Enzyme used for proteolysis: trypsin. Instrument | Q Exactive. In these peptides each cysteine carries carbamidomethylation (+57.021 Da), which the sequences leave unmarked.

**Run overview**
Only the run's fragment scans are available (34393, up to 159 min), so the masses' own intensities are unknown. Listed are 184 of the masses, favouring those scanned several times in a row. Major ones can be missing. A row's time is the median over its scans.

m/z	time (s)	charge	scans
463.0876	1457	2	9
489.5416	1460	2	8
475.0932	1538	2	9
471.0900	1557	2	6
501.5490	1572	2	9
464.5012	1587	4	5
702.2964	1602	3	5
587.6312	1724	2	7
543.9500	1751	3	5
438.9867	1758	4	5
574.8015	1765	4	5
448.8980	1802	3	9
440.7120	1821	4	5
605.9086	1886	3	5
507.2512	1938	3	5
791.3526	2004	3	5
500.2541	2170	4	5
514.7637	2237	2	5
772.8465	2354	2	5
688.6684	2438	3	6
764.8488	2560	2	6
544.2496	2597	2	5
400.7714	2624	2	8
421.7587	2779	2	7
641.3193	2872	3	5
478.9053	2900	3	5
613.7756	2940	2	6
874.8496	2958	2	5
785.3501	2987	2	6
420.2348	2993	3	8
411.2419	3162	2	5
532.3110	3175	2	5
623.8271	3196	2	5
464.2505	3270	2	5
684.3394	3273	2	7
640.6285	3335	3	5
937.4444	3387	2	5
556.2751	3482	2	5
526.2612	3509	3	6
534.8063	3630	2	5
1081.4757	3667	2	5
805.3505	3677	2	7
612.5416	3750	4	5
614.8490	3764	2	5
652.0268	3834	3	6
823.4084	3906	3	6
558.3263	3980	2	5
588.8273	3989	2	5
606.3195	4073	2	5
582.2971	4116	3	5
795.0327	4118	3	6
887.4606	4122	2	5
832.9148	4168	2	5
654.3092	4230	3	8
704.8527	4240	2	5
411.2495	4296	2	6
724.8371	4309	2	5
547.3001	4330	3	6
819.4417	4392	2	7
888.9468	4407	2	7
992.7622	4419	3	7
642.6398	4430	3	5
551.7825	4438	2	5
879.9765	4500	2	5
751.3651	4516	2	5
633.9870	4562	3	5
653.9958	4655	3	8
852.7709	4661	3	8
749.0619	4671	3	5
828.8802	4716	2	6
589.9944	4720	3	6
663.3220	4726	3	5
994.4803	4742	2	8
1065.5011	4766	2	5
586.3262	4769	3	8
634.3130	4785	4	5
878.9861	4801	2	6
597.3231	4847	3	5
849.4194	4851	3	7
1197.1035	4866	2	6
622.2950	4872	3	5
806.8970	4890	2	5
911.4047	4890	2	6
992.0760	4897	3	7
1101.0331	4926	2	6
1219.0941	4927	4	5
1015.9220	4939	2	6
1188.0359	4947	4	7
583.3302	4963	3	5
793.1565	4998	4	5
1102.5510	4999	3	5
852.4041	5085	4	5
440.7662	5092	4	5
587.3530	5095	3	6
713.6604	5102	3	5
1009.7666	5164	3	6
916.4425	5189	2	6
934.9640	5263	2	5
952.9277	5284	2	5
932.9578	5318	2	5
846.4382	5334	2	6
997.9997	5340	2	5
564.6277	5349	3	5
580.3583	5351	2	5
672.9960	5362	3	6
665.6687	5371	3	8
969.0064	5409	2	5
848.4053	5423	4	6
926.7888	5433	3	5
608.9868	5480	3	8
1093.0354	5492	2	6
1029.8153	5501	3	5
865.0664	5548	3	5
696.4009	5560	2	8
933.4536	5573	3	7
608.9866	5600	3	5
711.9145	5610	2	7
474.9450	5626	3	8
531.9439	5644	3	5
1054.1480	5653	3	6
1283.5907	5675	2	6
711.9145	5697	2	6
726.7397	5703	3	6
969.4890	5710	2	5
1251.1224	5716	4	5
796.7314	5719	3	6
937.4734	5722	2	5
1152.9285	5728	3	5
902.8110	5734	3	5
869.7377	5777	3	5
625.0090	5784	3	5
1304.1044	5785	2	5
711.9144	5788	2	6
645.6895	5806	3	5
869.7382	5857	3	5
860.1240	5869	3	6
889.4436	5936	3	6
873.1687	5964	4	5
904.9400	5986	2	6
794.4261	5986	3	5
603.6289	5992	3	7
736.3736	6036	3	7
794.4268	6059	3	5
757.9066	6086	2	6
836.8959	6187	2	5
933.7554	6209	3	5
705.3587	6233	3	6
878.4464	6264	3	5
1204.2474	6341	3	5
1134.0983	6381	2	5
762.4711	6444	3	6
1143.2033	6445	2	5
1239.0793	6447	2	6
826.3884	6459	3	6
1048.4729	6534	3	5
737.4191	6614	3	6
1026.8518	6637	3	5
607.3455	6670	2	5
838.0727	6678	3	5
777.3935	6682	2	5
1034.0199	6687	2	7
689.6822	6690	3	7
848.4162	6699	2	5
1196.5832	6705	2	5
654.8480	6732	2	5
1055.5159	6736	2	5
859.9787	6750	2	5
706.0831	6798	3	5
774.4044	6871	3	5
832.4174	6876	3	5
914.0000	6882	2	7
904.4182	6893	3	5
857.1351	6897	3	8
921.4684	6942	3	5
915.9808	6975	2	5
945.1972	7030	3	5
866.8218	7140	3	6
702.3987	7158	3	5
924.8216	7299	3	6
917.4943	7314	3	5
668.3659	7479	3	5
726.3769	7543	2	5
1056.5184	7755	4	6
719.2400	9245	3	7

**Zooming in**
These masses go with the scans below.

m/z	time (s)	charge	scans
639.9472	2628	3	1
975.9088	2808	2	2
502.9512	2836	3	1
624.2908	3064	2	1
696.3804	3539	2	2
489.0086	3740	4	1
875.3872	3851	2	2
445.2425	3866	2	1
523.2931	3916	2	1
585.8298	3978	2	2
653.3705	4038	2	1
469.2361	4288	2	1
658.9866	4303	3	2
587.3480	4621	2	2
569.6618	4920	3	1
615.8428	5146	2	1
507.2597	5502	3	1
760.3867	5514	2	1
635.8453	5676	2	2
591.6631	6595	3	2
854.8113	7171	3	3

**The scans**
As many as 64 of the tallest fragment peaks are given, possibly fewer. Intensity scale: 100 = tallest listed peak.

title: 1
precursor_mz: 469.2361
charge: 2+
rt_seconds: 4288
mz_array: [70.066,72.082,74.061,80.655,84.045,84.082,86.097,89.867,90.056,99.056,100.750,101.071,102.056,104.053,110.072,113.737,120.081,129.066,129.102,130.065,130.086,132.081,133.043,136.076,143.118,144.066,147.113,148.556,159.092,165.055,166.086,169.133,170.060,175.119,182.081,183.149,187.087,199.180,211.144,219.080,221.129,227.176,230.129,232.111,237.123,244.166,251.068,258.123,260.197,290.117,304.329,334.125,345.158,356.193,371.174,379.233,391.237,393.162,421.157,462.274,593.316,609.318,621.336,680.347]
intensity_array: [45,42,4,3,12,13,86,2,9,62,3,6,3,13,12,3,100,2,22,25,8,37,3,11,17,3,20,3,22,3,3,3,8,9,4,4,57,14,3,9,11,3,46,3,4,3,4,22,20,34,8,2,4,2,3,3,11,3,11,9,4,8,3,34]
Peptide: AWSMAMLK (0.99)
Explained peaks: immonium K-NH3 at 84.082, immonium L/I at 86.097, immonium M at 104.053, y1-H2O at 129.102, y1-NH3 at 130.086, y1 at 147.113, immonium W at 159.092, a2 at 230.129, b2 at 258.123, y2 at 260.197, int. SMA at 290.117, int. MAM at 334.125, b3 at 345.158, y3 at 391.237, int. SMAM at 421.157, y4 at 462.274, y5 at 593.316, y6 at 680.347

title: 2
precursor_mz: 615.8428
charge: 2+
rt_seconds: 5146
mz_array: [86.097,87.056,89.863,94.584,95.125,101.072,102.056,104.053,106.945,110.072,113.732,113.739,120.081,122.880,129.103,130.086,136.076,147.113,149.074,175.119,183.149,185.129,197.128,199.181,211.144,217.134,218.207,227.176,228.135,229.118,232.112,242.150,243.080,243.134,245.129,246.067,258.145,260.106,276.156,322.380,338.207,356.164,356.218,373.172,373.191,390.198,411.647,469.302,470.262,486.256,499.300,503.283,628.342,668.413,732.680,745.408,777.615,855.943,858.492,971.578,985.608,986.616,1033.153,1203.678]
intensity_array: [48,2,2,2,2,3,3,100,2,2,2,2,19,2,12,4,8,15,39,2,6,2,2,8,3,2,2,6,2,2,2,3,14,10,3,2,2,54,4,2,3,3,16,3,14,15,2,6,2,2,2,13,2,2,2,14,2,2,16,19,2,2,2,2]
Peptide: MQLLEILNEK (0.99)
Explained peaks: immonium L/I at 86.097, immonium N at 87.056, immonium Q at 101.072, immonium E at 102.056, immonium M at 104.053, y1-H2O at 129.103, y1-NH3 at 130.086, y1 at 147.113, int. LL-CO at 199.181, int. LL at 227.176, int. LN at 228.135, a2 at 232.112, int. QL at 242.150, b2-NH3 at 243.080, int. LE at 243.134, y2-H2O at 258.145, b2 at 260.106, y2 at 276.156, int. LLE-H2O at 338.207, b3-NH3 at 356.164, int. LLE at 356.218, y3-NH3 at 373.172, b3 at 373.191, y3 at 390.198, int. LLEI at 469.302, int. EILN at 470.262, y4-NH3 at 486.256, y4 at 503.283, y6 at 745.408, y7 at 858.492, y8 at 971.578

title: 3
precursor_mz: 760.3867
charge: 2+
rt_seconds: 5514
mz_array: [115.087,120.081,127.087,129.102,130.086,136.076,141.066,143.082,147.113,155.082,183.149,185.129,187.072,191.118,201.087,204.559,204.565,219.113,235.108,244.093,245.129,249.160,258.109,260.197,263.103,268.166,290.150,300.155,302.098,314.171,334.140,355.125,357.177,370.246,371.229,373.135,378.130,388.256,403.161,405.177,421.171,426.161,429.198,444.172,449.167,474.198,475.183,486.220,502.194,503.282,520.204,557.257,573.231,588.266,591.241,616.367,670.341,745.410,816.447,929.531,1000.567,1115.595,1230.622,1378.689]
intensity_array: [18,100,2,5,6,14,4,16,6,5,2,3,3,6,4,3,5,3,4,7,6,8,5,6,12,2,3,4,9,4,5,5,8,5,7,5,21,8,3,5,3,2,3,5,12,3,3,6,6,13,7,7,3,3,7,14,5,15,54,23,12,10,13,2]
Peptide: AAFDDAIAELDQLK (0.99)
Explained peaks: a2 at 115.087, immonium F at 120.081, y1-H2O at 129.102, y1-NH3 at 130.086, b2 at 143.082, y1 at 147.113, int. AI at 185.129, int. DA at 187.072, int. AF-CO at 191.118, int. AE at 201.087, int. AF at 219.113, int. FD-CO at 235.108, int. DQ at 244.093, y2 at 260.197, int. FD at 263.103, b3 at 290.150, int. DAI at 300.155, int. DDA at 302.098, int. IAE at 314.171, int. AFD at 334.140, int. LDQ at 357.177, y3-H2O at 370.246, y3-NH3 at 371.229, int. FDD at 378.130, y3 at 388.256, b4 at 405.177, int. AELD at 429.198, int. AFDD at 449.167, int. ELDQ at 486.220, b5-H2O at 502.194, y4 at 503.282, b5 at 520.204, b6-H2O at 573.231, b6 at 591.241, y5 at 616.367, y6 at 745.410, y7 at 816.447, y8 at 929.531, y9 at 1000.567, y10 at 1115.595, y11 at 1230.622

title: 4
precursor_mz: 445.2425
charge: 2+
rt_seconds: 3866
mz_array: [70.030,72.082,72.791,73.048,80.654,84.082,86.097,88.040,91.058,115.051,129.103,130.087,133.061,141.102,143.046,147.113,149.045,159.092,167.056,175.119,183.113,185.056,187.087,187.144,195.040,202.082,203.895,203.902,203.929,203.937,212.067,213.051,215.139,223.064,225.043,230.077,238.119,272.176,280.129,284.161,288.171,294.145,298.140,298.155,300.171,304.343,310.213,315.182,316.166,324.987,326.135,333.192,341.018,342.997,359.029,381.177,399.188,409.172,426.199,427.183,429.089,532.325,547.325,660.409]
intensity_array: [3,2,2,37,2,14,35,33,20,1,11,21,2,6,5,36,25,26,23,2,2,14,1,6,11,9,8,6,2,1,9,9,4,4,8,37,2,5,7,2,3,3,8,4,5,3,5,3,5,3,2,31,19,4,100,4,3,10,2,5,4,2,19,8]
Peptide: unidentified

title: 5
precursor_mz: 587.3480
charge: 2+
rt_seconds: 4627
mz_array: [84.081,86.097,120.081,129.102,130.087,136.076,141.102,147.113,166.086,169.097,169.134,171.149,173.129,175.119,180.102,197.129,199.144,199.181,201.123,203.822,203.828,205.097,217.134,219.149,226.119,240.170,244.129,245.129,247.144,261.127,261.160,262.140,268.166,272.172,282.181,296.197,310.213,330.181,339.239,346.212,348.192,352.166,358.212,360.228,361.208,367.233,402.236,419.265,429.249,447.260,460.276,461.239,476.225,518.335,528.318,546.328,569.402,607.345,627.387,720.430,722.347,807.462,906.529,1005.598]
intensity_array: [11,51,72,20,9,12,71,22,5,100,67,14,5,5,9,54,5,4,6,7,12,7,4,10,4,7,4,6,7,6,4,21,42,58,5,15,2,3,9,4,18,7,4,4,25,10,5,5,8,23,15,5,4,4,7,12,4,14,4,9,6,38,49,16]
Peptide: APVVSIFVVDK (0.99)
Explained peaks: immonium K-NH3 at 84.081, immonium L/I at 86.097, immonium F at 120.081, y1-H2O at 129.102, y1-NH3 at 130.087, a2 at 141.102, y1 at 147.113, b2 at 169.097, int. PV-CO at 169.134, int. VV-CO at 171.149, int. SI-CO at 173.129, int. PV at 197.129, int. VV at 199.144, int. SI at 201.123, int. FV-CO at 219.149, a3 at 240.170, y2-H2O at 244.129, int. FV at 247.144, int. IF at 261.160, y2 at 262.140, b3 at 268.166, int. PVV at 296.197, int. SIF-H2O at 330.181, a4 at 339.239, int. FVV at 346.212, int. SIF at 348.192, int. IFV at 360.228, y3 at 361.208, b4 at 367.233, int. VSIF at 447.260, y4 at 460.276, int. FVVD at 461.239, y5 at 607.345, y6 at 720.430, y7 at 807.462, y8 at 906.529, y9 at 1005.598

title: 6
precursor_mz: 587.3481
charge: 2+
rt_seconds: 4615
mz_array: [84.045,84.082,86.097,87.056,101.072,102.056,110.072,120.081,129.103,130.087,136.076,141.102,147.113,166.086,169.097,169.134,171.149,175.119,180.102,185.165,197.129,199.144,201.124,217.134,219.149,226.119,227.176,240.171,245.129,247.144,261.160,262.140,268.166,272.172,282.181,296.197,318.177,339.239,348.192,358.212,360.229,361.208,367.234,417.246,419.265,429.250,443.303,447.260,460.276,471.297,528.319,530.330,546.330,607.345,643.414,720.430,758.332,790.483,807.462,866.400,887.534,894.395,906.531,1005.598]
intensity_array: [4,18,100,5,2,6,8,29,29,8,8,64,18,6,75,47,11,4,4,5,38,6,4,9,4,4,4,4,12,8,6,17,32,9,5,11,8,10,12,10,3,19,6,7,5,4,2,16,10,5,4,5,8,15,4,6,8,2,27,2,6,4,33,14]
Same precursor as scan 5 and at about the same time. Shared peaks include that scan's y2, y3, y4, y5, y6, y7, y8 and y9.
Peptide: APVVSIFVVDK (0.99)
Explained peaks: immonium K-NH3 at 84.082, immonium L/I at 86.097, immonium F at 120.081, y1-H2O at 129.103, y1-NH3 at 130.087, a2 at 141.102, y1 at 147.113, b2 at 169.097, int. PV-CO at 169.134, int. VV-CO at 171.149, int. PV at 197.129, int. VV at 199.144, int. SI at 201.124, int. FV-CO at 219.149, a3 at 240.171, int. FV at 247.144, int. IF at 261.160, y2 at 262.140, b3 at 268.166, int. PVV at 296.197, a4 at 339.239, int. SIF at 348.192, int. IFV at 360.229, y3 at 361.208, b4 at 367.234, int. VSIF at 447.260, y4 at 460.276, y5 at 607.345, y6 at 720.430, y7 at 807.462, y8 at 906.531, y9 at 1005.598

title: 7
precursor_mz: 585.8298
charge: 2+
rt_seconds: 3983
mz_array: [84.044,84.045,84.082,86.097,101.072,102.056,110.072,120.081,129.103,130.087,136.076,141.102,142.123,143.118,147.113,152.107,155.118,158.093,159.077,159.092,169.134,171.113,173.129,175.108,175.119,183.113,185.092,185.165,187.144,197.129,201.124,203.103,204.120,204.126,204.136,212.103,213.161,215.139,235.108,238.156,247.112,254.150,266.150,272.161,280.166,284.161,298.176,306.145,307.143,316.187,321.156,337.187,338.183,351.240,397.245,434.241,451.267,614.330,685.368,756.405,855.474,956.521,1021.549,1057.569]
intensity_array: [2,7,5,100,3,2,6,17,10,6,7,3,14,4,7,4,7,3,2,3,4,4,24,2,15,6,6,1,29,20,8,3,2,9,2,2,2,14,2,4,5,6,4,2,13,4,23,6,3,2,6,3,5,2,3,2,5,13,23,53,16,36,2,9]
Peptide: ITTVAAYIYR (0.99)
Explained peaks: immonium L/I at 86.097, immonium Y at 136.076, int. VA-CO at 143.118, y1-NH3 at 158.093, int. VA at 171.113, int. TV-CO at 173.129, int. TT-CO at 175.108, y1 at 175.119, int. TV-H2O at 183.113, int. TT-H2O at 185.092, a2 at 187.144, b2-H2O at 197.129, int. TV at 201.124, int. TT at 203.103, b2 at 215.139, int. AY at 235.108, int. TVA-H2O at 254.150, int. TVA at 272.161, b3-H2O at 298.176, int. AAY at 306.145, b3 at 316.187, y2-NH3 at 321.156, y2 at 338.183, b4-H2O at 397.245, y3-NH3 at 434.241, y3 at 451.267, y4 at 614.330, y5 at 685.368, y6 at 756.405, y7 at 855.474, y8 at 956.521, y9 at 1057.569

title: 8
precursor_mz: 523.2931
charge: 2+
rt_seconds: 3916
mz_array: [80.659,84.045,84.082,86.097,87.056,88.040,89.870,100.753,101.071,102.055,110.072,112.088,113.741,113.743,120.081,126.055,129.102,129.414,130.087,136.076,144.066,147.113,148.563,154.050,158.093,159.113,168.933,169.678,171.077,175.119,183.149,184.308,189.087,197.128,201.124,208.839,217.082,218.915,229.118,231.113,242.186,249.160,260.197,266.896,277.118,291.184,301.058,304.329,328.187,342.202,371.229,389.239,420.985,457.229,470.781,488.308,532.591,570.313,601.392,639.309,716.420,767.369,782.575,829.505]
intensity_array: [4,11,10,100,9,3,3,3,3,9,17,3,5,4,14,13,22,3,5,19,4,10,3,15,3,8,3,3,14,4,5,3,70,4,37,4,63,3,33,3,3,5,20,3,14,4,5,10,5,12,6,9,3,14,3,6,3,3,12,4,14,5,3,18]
Peptide: SEIDLVEIK (0.99)
Explained peaks: immonium E-H2O at 84.045, immonium K-NH3 at 84.082, immonium L/I at 86.097, immonium D at 88.040, immonium E at 102.055, y1-H2O at 129.102, y1-NH3 at 130.087, y1 at 147.113, a2 at 189.087, int. ID-CO at 201.124, b2 at 217.082, int. ID at 229.118, y2-H2O at 242.186, y2 at 260.197, int. DLV at 328.187, int. IDL at 342.202, y3-H2O at 371.229, y3 at 389.239, int. DLVE at 457.229, y4 at 488.308, y5 at 601.392, y6 at 716.420, y7 at 829.505

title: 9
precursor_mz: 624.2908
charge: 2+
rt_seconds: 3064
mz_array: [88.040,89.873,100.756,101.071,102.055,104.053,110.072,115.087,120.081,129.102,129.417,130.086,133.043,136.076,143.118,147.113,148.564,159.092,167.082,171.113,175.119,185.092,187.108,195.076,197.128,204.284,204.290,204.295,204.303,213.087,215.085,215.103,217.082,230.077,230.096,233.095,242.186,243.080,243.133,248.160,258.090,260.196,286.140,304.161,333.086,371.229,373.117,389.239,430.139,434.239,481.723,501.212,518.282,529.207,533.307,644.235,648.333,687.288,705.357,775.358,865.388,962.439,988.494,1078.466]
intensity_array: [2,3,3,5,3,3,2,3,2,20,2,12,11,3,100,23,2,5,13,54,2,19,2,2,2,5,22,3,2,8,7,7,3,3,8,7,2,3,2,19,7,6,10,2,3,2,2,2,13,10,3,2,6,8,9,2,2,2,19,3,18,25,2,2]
Peptide: AVDPCGDVWTK (0.99)
Explained peaks: immonium D at 88.040, y1-H2O at 129.102, y1-NH3 at 130.086, immonium C(cam) at 133.043, a2 at 143.118, y1 at 147.113, immonium W at 159.092, b2 at 171.113, int. DP-CO at 185.092, int. VD-CO at 187.108, int. DP at 213.087, int. VD at 215.103, int. PC-CO at 230.096, y2 at 248.160, int. PC at 258.090, b3 at 286.140, int. CGD at 333.086, int. DPC at 373.117, int. DPCG at 430.139, y3 at 434.239, y8++ at 481.723, int. PCGDV at 529.207, y4 at 533.307, y5 at 648.333, y6 at 705.357, y7 at 865.388, y8 at 962.439

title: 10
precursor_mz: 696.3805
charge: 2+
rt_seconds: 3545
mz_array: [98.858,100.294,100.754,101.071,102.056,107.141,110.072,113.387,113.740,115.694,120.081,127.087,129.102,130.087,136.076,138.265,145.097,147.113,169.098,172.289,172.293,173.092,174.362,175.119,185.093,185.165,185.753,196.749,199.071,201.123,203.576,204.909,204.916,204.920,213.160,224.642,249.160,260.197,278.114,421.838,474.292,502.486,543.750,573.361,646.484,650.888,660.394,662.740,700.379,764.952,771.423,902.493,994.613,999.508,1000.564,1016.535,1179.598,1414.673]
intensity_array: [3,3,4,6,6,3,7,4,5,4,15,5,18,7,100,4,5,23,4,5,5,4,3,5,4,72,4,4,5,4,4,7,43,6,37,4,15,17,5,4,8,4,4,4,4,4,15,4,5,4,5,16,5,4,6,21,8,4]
Peptide: VLYNNQSVDVLK (0.99)
Explained peaks: immonium Q at 101.071, y1-H2O at 129.102, y1-NH3 at 130.087, immonium Y at 136.076, y1 at 147.113, a2 at 185.165, b2 at 213.160, y2 at 260.197, int. YN at 278.114, y4 at 474.292, y5 at 573.361, y6 at 660.394, y7-NH3 at 771.423, y8 at 902.493, y9-NH3 at 999.508, y9 at 1016.535, y10 at 1179.598

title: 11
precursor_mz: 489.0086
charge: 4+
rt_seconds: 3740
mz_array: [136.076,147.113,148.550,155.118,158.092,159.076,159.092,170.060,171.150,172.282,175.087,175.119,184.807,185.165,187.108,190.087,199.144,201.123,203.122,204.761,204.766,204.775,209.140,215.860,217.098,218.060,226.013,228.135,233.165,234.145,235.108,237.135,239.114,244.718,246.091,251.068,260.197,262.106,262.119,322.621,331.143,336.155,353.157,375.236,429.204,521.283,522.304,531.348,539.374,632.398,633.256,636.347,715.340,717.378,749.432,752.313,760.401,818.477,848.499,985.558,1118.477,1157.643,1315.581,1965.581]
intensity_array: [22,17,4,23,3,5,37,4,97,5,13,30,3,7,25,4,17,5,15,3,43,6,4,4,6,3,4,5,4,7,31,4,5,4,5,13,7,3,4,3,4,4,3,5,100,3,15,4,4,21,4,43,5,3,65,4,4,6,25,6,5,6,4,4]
Peptide: VVMNNHTATHVLNFSLR (0.99)
Explained peaks: y1-NH3 at 158.092, a2 at 171.150, y1 at 175.119, b2 at 199.144, int. NHT at 353.157, y3 at 375.236, y4 at 522.304, y5 at 636.347, y6 at 749.432, y7 at 848.499, y8 at 985.558, y10 at 1157.643

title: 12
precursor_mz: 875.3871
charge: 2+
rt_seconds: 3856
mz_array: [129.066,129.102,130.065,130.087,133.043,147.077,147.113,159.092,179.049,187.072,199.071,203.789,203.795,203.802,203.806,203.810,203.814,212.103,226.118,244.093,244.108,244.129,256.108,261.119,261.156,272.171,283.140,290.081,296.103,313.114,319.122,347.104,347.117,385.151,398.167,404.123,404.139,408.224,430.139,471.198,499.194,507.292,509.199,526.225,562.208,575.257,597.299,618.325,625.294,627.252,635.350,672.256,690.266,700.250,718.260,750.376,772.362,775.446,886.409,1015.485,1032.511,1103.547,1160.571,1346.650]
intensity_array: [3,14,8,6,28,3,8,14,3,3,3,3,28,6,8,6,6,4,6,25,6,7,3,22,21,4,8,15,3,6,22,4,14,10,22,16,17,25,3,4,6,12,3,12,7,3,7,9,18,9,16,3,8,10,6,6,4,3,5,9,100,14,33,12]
Peptide: GGECWGAPNADQVFNK (0.99)
Explained peaks: int. GA at 129.066, y1-H2O at 129.102, y1-NH3 at 130.087, immonium C(cam) at 133.043, y1 at 147.113, immonium W at 159.092, int. GE at 187.072, int. PN at 212.103, int. GAP at 226.118, b3 at 244.093, int. WG at 244.108, y2-NH3 at 244.129, y2 at 261.156, int. APN at 283.140, int. EC at 290.081, int. CW-CO at 319.122, int. GEC at 347.104, int. CW at 347.117, int. PNAD at 398.167, b4 at 404.123, int. CWG at 404.139, y3 at 408.224, y4 at 507.292, int. PNADQ at 526.225, y5-NH3 at 618.325, int. PNADQV at 625.294, y5 at 635.350, a7 at 690.266, b7-H2O at 700.250, b7 at 718.260, y6 at 750.376, y9-NH3 at 1015.485, y9 at 1032.511, y10 at 1103.547, y11 at 1160.571, y12 at 1346.650

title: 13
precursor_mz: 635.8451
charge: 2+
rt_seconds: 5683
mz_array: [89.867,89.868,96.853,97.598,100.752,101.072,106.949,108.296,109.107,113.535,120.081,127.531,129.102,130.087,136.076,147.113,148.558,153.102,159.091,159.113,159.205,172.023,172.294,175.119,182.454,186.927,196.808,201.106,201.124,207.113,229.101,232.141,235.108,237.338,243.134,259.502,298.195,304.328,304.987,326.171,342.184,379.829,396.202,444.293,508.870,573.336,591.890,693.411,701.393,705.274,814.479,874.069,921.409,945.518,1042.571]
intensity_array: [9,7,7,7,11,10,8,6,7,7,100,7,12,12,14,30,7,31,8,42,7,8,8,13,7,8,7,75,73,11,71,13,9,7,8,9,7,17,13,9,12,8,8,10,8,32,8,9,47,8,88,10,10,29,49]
Peptide: DIPMLQEVLGR (0.99)
Explained peaks: immonium Q at 101.072, y1 at 175.119, a2 at 201.124, y2 at 232.141, b3 at 326.171, int. IPM at 342.184, y4 at 444.293, y5 at 573.336, y6 at 701.393, y7 at 814.479, y8 at 945.518, y9 at 1042.571

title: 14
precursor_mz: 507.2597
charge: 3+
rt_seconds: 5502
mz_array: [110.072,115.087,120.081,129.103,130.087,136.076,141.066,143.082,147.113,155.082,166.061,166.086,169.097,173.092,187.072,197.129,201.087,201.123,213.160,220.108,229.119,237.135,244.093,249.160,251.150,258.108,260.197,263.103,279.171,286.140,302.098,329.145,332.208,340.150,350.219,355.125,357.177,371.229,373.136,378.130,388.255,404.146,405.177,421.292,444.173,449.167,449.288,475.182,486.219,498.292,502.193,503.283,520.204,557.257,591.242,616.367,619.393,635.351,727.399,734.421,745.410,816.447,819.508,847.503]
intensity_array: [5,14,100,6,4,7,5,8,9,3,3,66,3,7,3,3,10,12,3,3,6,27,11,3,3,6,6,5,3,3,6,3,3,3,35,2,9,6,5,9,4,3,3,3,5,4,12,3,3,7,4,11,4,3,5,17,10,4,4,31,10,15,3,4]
Same neutral mass as scan 3, at another charge and at about the same time. Recurring here: that scan's b6, y1, y2, y3, y4, y5, y6 and y7.
Peptide: AAFDDAIAELDQLK (0.99)
Explained peaks: a2 at 115.087, immonium F at 120.081, y1-H2O at 129.103, y1-NH3 at 130.087, b2 at 143.082, y1 at 147.113, y2 at 260.197, int. DDA at 302.098, int. LDQ at 357.177, y3-NH3 at 371.229, int. FDD at 378.130, y3 at 388.255, b4 at 405.177, int. AFDD at 449.167, int. ELDQ at 486.219, b5-H2O at 502.193, y4 at 503.283, b5 at 520.204, b6 at 591.242, y5 at 616.367, y6-H2O at 727.399, y6 at 745.410, y7 at 816.447

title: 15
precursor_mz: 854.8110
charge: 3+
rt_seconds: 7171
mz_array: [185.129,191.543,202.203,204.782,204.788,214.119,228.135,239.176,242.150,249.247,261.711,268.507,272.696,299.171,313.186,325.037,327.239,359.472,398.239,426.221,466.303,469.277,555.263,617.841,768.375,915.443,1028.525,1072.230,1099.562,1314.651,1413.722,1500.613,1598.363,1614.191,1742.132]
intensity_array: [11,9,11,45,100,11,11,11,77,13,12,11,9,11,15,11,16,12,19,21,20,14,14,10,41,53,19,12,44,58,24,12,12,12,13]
Peptide: LAGIGVGLAALGGVVNTALFNVEGGHR (0.90)
Explained peaks: b2 at 185.129, int. VN at 214.119, int. GIG at 228.135, b3 at 242.150, int. AGIG at 299.171, int. VVN at 313.186, y4 at 426.221, y5 at 555.263, y7 at 768.375, y8 at 915.443, y9 at 1028.525, y10 at 1099.562, y12 at 1314.651, y13 at 1413.722

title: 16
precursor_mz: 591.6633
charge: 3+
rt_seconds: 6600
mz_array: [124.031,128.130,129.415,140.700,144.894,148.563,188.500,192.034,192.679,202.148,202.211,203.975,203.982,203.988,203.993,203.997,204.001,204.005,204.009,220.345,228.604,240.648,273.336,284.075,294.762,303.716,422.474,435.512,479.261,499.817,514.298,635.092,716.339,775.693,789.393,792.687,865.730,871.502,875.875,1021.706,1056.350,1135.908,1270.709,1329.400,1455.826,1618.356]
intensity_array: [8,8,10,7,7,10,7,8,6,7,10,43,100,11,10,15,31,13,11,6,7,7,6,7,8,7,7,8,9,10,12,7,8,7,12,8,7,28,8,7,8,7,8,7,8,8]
Peptide: HLIDYFIPFLPLER (0.90)
Explained peaks: b4 at 479.261, y4 at 514.298, b6 at 789.393, y7 at 871.502

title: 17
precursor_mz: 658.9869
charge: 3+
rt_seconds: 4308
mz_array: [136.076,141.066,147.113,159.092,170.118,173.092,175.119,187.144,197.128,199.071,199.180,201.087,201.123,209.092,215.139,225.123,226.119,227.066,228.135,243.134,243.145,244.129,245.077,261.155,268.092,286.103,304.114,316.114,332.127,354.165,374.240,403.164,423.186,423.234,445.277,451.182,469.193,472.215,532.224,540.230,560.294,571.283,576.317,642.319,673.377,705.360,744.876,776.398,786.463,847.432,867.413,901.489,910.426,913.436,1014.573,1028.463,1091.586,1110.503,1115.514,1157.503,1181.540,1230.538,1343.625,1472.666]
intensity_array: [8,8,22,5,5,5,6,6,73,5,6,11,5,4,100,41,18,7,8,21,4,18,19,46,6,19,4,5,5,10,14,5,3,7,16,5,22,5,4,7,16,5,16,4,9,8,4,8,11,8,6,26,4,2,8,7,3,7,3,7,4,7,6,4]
Peptide: ELEDAVDRAEAAEMALNK (0.99)
Explained peaks: y1 at 147.113, int. AE-CO at 173.092, int. AE at 201.087, a2 at 215.139, b2-H2O at 225.123, int. ED-H2O at 227.066, int. LN at 228.135, b2 at 243.134, y2-H2O at 243.145, y2-NH3 at 244.129, int. ED at 245.077, y2 at 261.155, int. EDA at 316.114, int. AEM at 332.127, b3-H2O at 354.165, y3 at 374.240, int. AAEM at 403.164, y4 at 445.277, b4-H2O at 469.193, int. DRAE at 472.215, b5-H2O at 540.230, y5 at 576.317, y6 at 705.360, y14++ at 744.876, y7 at 776.398, y8 at 847.432, b8-H2O at 910.426, b10-H2O at 1110.503, b11-H2O at 1181.540

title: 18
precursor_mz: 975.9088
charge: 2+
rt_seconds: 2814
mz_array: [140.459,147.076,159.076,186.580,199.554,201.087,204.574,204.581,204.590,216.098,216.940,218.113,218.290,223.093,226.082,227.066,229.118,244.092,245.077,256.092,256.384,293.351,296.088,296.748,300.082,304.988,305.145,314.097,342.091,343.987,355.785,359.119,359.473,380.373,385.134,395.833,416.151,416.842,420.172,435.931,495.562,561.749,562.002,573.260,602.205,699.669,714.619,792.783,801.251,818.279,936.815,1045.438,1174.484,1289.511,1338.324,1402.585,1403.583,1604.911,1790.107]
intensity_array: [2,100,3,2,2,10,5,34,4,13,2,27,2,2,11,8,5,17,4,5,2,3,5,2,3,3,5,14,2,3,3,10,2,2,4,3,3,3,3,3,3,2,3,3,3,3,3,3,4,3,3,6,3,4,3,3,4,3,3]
Peptide: NEDNEDTKVEDIEDSAQ (0.99)
Explained peaks: y1 at 147.076, int. SA at 159.076, y2-NH3 at 201.087, a2 at 216.098, y2 at 218.113, b2-H2O at 226.082, b2-NH3 at 227.066, int. VE at 229.118, b2 at 244.092, int. ED at 245.077, y3 at 305.145, b3-NH3 at 342.091, b3 at 359.119, y4 at 420.172, b5 at 602.205, b7-NH3 at 801.251, b7 at 818.279, b9 at 1045.438, b10 at 1174.484, b11 at 1289.511, b12 at 1402.585, b12 isotope at 1403.583

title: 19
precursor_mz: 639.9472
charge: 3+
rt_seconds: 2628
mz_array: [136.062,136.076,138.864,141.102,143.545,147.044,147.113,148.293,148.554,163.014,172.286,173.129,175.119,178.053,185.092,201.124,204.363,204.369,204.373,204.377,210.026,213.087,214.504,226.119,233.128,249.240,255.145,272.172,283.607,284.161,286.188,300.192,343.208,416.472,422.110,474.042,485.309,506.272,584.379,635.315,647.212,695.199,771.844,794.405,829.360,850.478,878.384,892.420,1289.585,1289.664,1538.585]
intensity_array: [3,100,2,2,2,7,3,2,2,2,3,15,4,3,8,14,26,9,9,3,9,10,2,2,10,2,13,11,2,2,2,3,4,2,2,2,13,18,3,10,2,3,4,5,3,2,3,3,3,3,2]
Peptide: YPDSDRYEQEEYAPR (0.99)
Explained peaks: immonium Y at 136.076, y1 at 175.119, int. PD-CO at 185.092, int. PD at 213.087, a2 at 233.128, y2-NH3 at 255.145, y2 at 272.172, y3 at 343.208, y4 at 506.272, y5 at 635.315, y12++ at 771.844, y13++ at 829.360, y7 at 892.420

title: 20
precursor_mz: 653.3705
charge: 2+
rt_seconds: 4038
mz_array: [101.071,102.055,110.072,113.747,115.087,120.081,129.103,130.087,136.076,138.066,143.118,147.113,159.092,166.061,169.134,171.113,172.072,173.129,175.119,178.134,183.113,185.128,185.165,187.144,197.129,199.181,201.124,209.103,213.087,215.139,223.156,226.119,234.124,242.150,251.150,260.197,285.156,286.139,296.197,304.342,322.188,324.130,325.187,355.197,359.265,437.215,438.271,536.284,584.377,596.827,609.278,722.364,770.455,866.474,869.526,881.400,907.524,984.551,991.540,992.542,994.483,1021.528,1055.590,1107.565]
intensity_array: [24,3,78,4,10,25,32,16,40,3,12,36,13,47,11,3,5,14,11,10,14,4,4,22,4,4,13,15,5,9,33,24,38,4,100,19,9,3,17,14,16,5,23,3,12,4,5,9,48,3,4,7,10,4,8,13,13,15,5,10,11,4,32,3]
Peptide: LHADVWPQVLK (0.99)
Explained peaks: immonium Q at 101.071, immonium H at 110.072, y1-H2O at 129.103, y1-NH3 at 130.087, y1 at 147.113, immonium W at 159.092, int. HA at 209.103, a2 at 223.156, int. PQ at 226.119, b2 at 251.150, y2 at 260.197, int. ADV at 286.139, b3 at 322.188, int. HAD at 324.130, int. PQV at 325.187, y3 at 359.265, b4 at 437.215, int. PQVL at 438.271, b5 at 536.284, y5 at 584.377, y10++ at 596.827, b6 at 722.364, y6 at 770.455, y7 at 869.526, y8 at 984.551, y9 at 1055.590

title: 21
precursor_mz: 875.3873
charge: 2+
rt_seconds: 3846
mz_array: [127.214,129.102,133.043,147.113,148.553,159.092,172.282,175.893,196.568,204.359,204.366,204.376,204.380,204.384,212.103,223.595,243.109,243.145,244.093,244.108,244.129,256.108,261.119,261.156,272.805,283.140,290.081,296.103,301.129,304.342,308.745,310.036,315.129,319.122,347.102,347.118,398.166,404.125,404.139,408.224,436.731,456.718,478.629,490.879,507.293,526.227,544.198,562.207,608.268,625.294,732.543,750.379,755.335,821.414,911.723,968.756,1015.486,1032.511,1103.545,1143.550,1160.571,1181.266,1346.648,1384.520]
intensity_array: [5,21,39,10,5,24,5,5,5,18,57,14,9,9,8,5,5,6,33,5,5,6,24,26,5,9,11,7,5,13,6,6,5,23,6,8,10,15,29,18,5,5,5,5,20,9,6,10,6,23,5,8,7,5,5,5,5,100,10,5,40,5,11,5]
Same precursor as scan 12 and at about the same time. The peaks in common include that scan's y2, y3, y4, y6, y9, y10, y11 and y12.
Peptide: GGECWGAPNADQVFNK (0.99)
Explained peaks: y1-H2O at 129.102, immonium C(cam) at 133.043, y1 at 147.113, immonium W at 159.092, int. PN at 212.103, y2-H2O at 243.145, b3 at 244.093, int. WG at 244.108, y2-NH3 at 244.129, y2 at 261.156, int. APN at 283.140, int. EC at 290.081, int. ADQ at 315.129, int. CW-CO at 319.122, int. GEC at 347.102, int. CW at 347.118, int. PNAD at 398.166, b4 at 404.125, int. CWG at 404.139, y3 at 408.224, y4 at 507.293, int. PNADQ at 526.227, int. PNADQV at 625.294, y6 at 750.379, y7 at 821.414, y9-NH3 at 1015.486, y9 at 1032.511, y10 at 1103.545, y11-NH3 at 1143.550, y11 at 1160.571, y12 at 1346.648

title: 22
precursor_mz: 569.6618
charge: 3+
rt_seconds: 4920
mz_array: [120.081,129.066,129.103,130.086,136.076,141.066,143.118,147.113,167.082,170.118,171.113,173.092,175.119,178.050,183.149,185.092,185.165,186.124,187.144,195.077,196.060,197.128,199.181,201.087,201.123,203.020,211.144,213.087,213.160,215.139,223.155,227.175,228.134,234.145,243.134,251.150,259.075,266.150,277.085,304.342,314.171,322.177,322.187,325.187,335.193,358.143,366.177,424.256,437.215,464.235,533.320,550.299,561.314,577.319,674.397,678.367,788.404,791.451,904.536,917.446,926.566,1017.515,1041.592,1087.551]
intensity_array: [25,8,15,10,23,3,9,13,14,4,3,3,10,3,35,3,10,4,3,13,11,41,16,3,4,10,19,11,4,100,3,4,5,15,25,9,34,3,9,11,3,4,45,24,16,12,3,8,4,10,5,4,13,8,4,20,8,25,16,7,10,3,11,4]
Peptide: ELPLNVHLLTLETSK (0.99)
Explained peaks: y1-H2O at 129.103, y1-NH3 at 130.086, y1 at 147.113, a2 at 215.139, y2 at 234.145, b2 at 243.134, b3-H2O at 322.177, int. PLN at 325.187, y3 at 335.193, int. PLNV at 424.256, y4 at 464.235, int. PLNVH at 561.314, y5 at 577.319, int. PLNVHL at 674.397, y6 at 678.367, y7 at 791.451, y8 at 904.536, y9 at 1041.592

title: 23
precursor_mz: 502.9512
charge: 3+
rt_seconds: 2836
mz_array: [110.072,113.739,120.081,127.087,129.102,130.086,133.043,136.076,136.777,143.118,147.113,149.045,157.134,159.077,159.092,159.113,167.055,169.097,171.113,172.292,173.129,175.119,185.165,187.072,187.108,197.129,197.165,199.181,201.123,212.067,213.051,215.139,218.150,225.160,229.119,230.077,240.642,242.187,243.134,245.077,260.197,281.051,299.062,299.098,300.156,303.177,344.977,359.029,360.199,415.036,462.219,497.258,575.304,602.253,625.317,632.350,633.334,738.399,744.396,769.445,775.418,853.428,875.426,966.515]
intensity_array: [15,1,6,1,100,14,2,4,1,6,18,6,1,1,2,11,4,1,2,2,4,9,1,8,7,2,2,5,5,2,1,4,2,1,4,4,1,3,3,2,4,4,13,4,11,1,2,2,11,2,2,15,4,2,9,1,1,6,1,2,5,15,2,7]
Peptide: LKGELLDLQHGQR (0.99)
Explained peaks: immonium H at 110.072, y1 at 175.119, b2-NH3 at 225.160, b2 at 242.187, int. GEL at 300.156, y2 at 303.177, y3 at 360.199, y4 at 497.258, y5 at 625.317, y11++ at 633.334, y6 at 738.399, b7 at 769.445, y7 at 853.428, y8 at 966.515

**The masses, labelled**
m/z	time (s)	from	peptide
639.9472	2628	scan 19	YPDSDRYEQEEYAPR
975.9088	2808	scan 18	NEDNEDTKVEDIEDSAQ
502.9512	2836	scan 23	LKGELLDLQHGQR
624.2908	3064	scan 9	AVDPCGDVWTK
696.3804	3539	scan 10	VLYNNQSVDVLK
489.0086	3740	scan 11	VVMNNHTATHVLNFSLR
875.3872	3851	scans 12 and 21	GGECWGAPNADQVFNK
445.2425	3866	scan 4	unassigned
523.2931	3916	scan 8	SEIDLVEIK
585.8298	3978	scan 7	ITTVAAYIYR
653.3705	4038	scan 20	LHADVWPQVLK
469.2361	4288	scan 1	AWSMAMLK
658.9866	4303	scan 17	ELEDAVDRAEAAEMALNK
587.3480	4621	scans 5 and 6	APVVSIFVVDK
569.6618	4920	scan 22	ELPLNVHLLTLETSK
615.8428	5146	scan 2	MQLLEILNEK
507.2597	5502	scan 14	AAFDDAIAELDQLK
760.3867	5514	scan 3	AAFDDAIAELDQLK
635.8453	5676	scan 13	DIPMLQEVLGR
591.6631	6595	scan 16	HLIDYFIPFLPLER
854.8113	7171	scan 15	LAGIGVGLAALGGVVNTALFNVEGGHR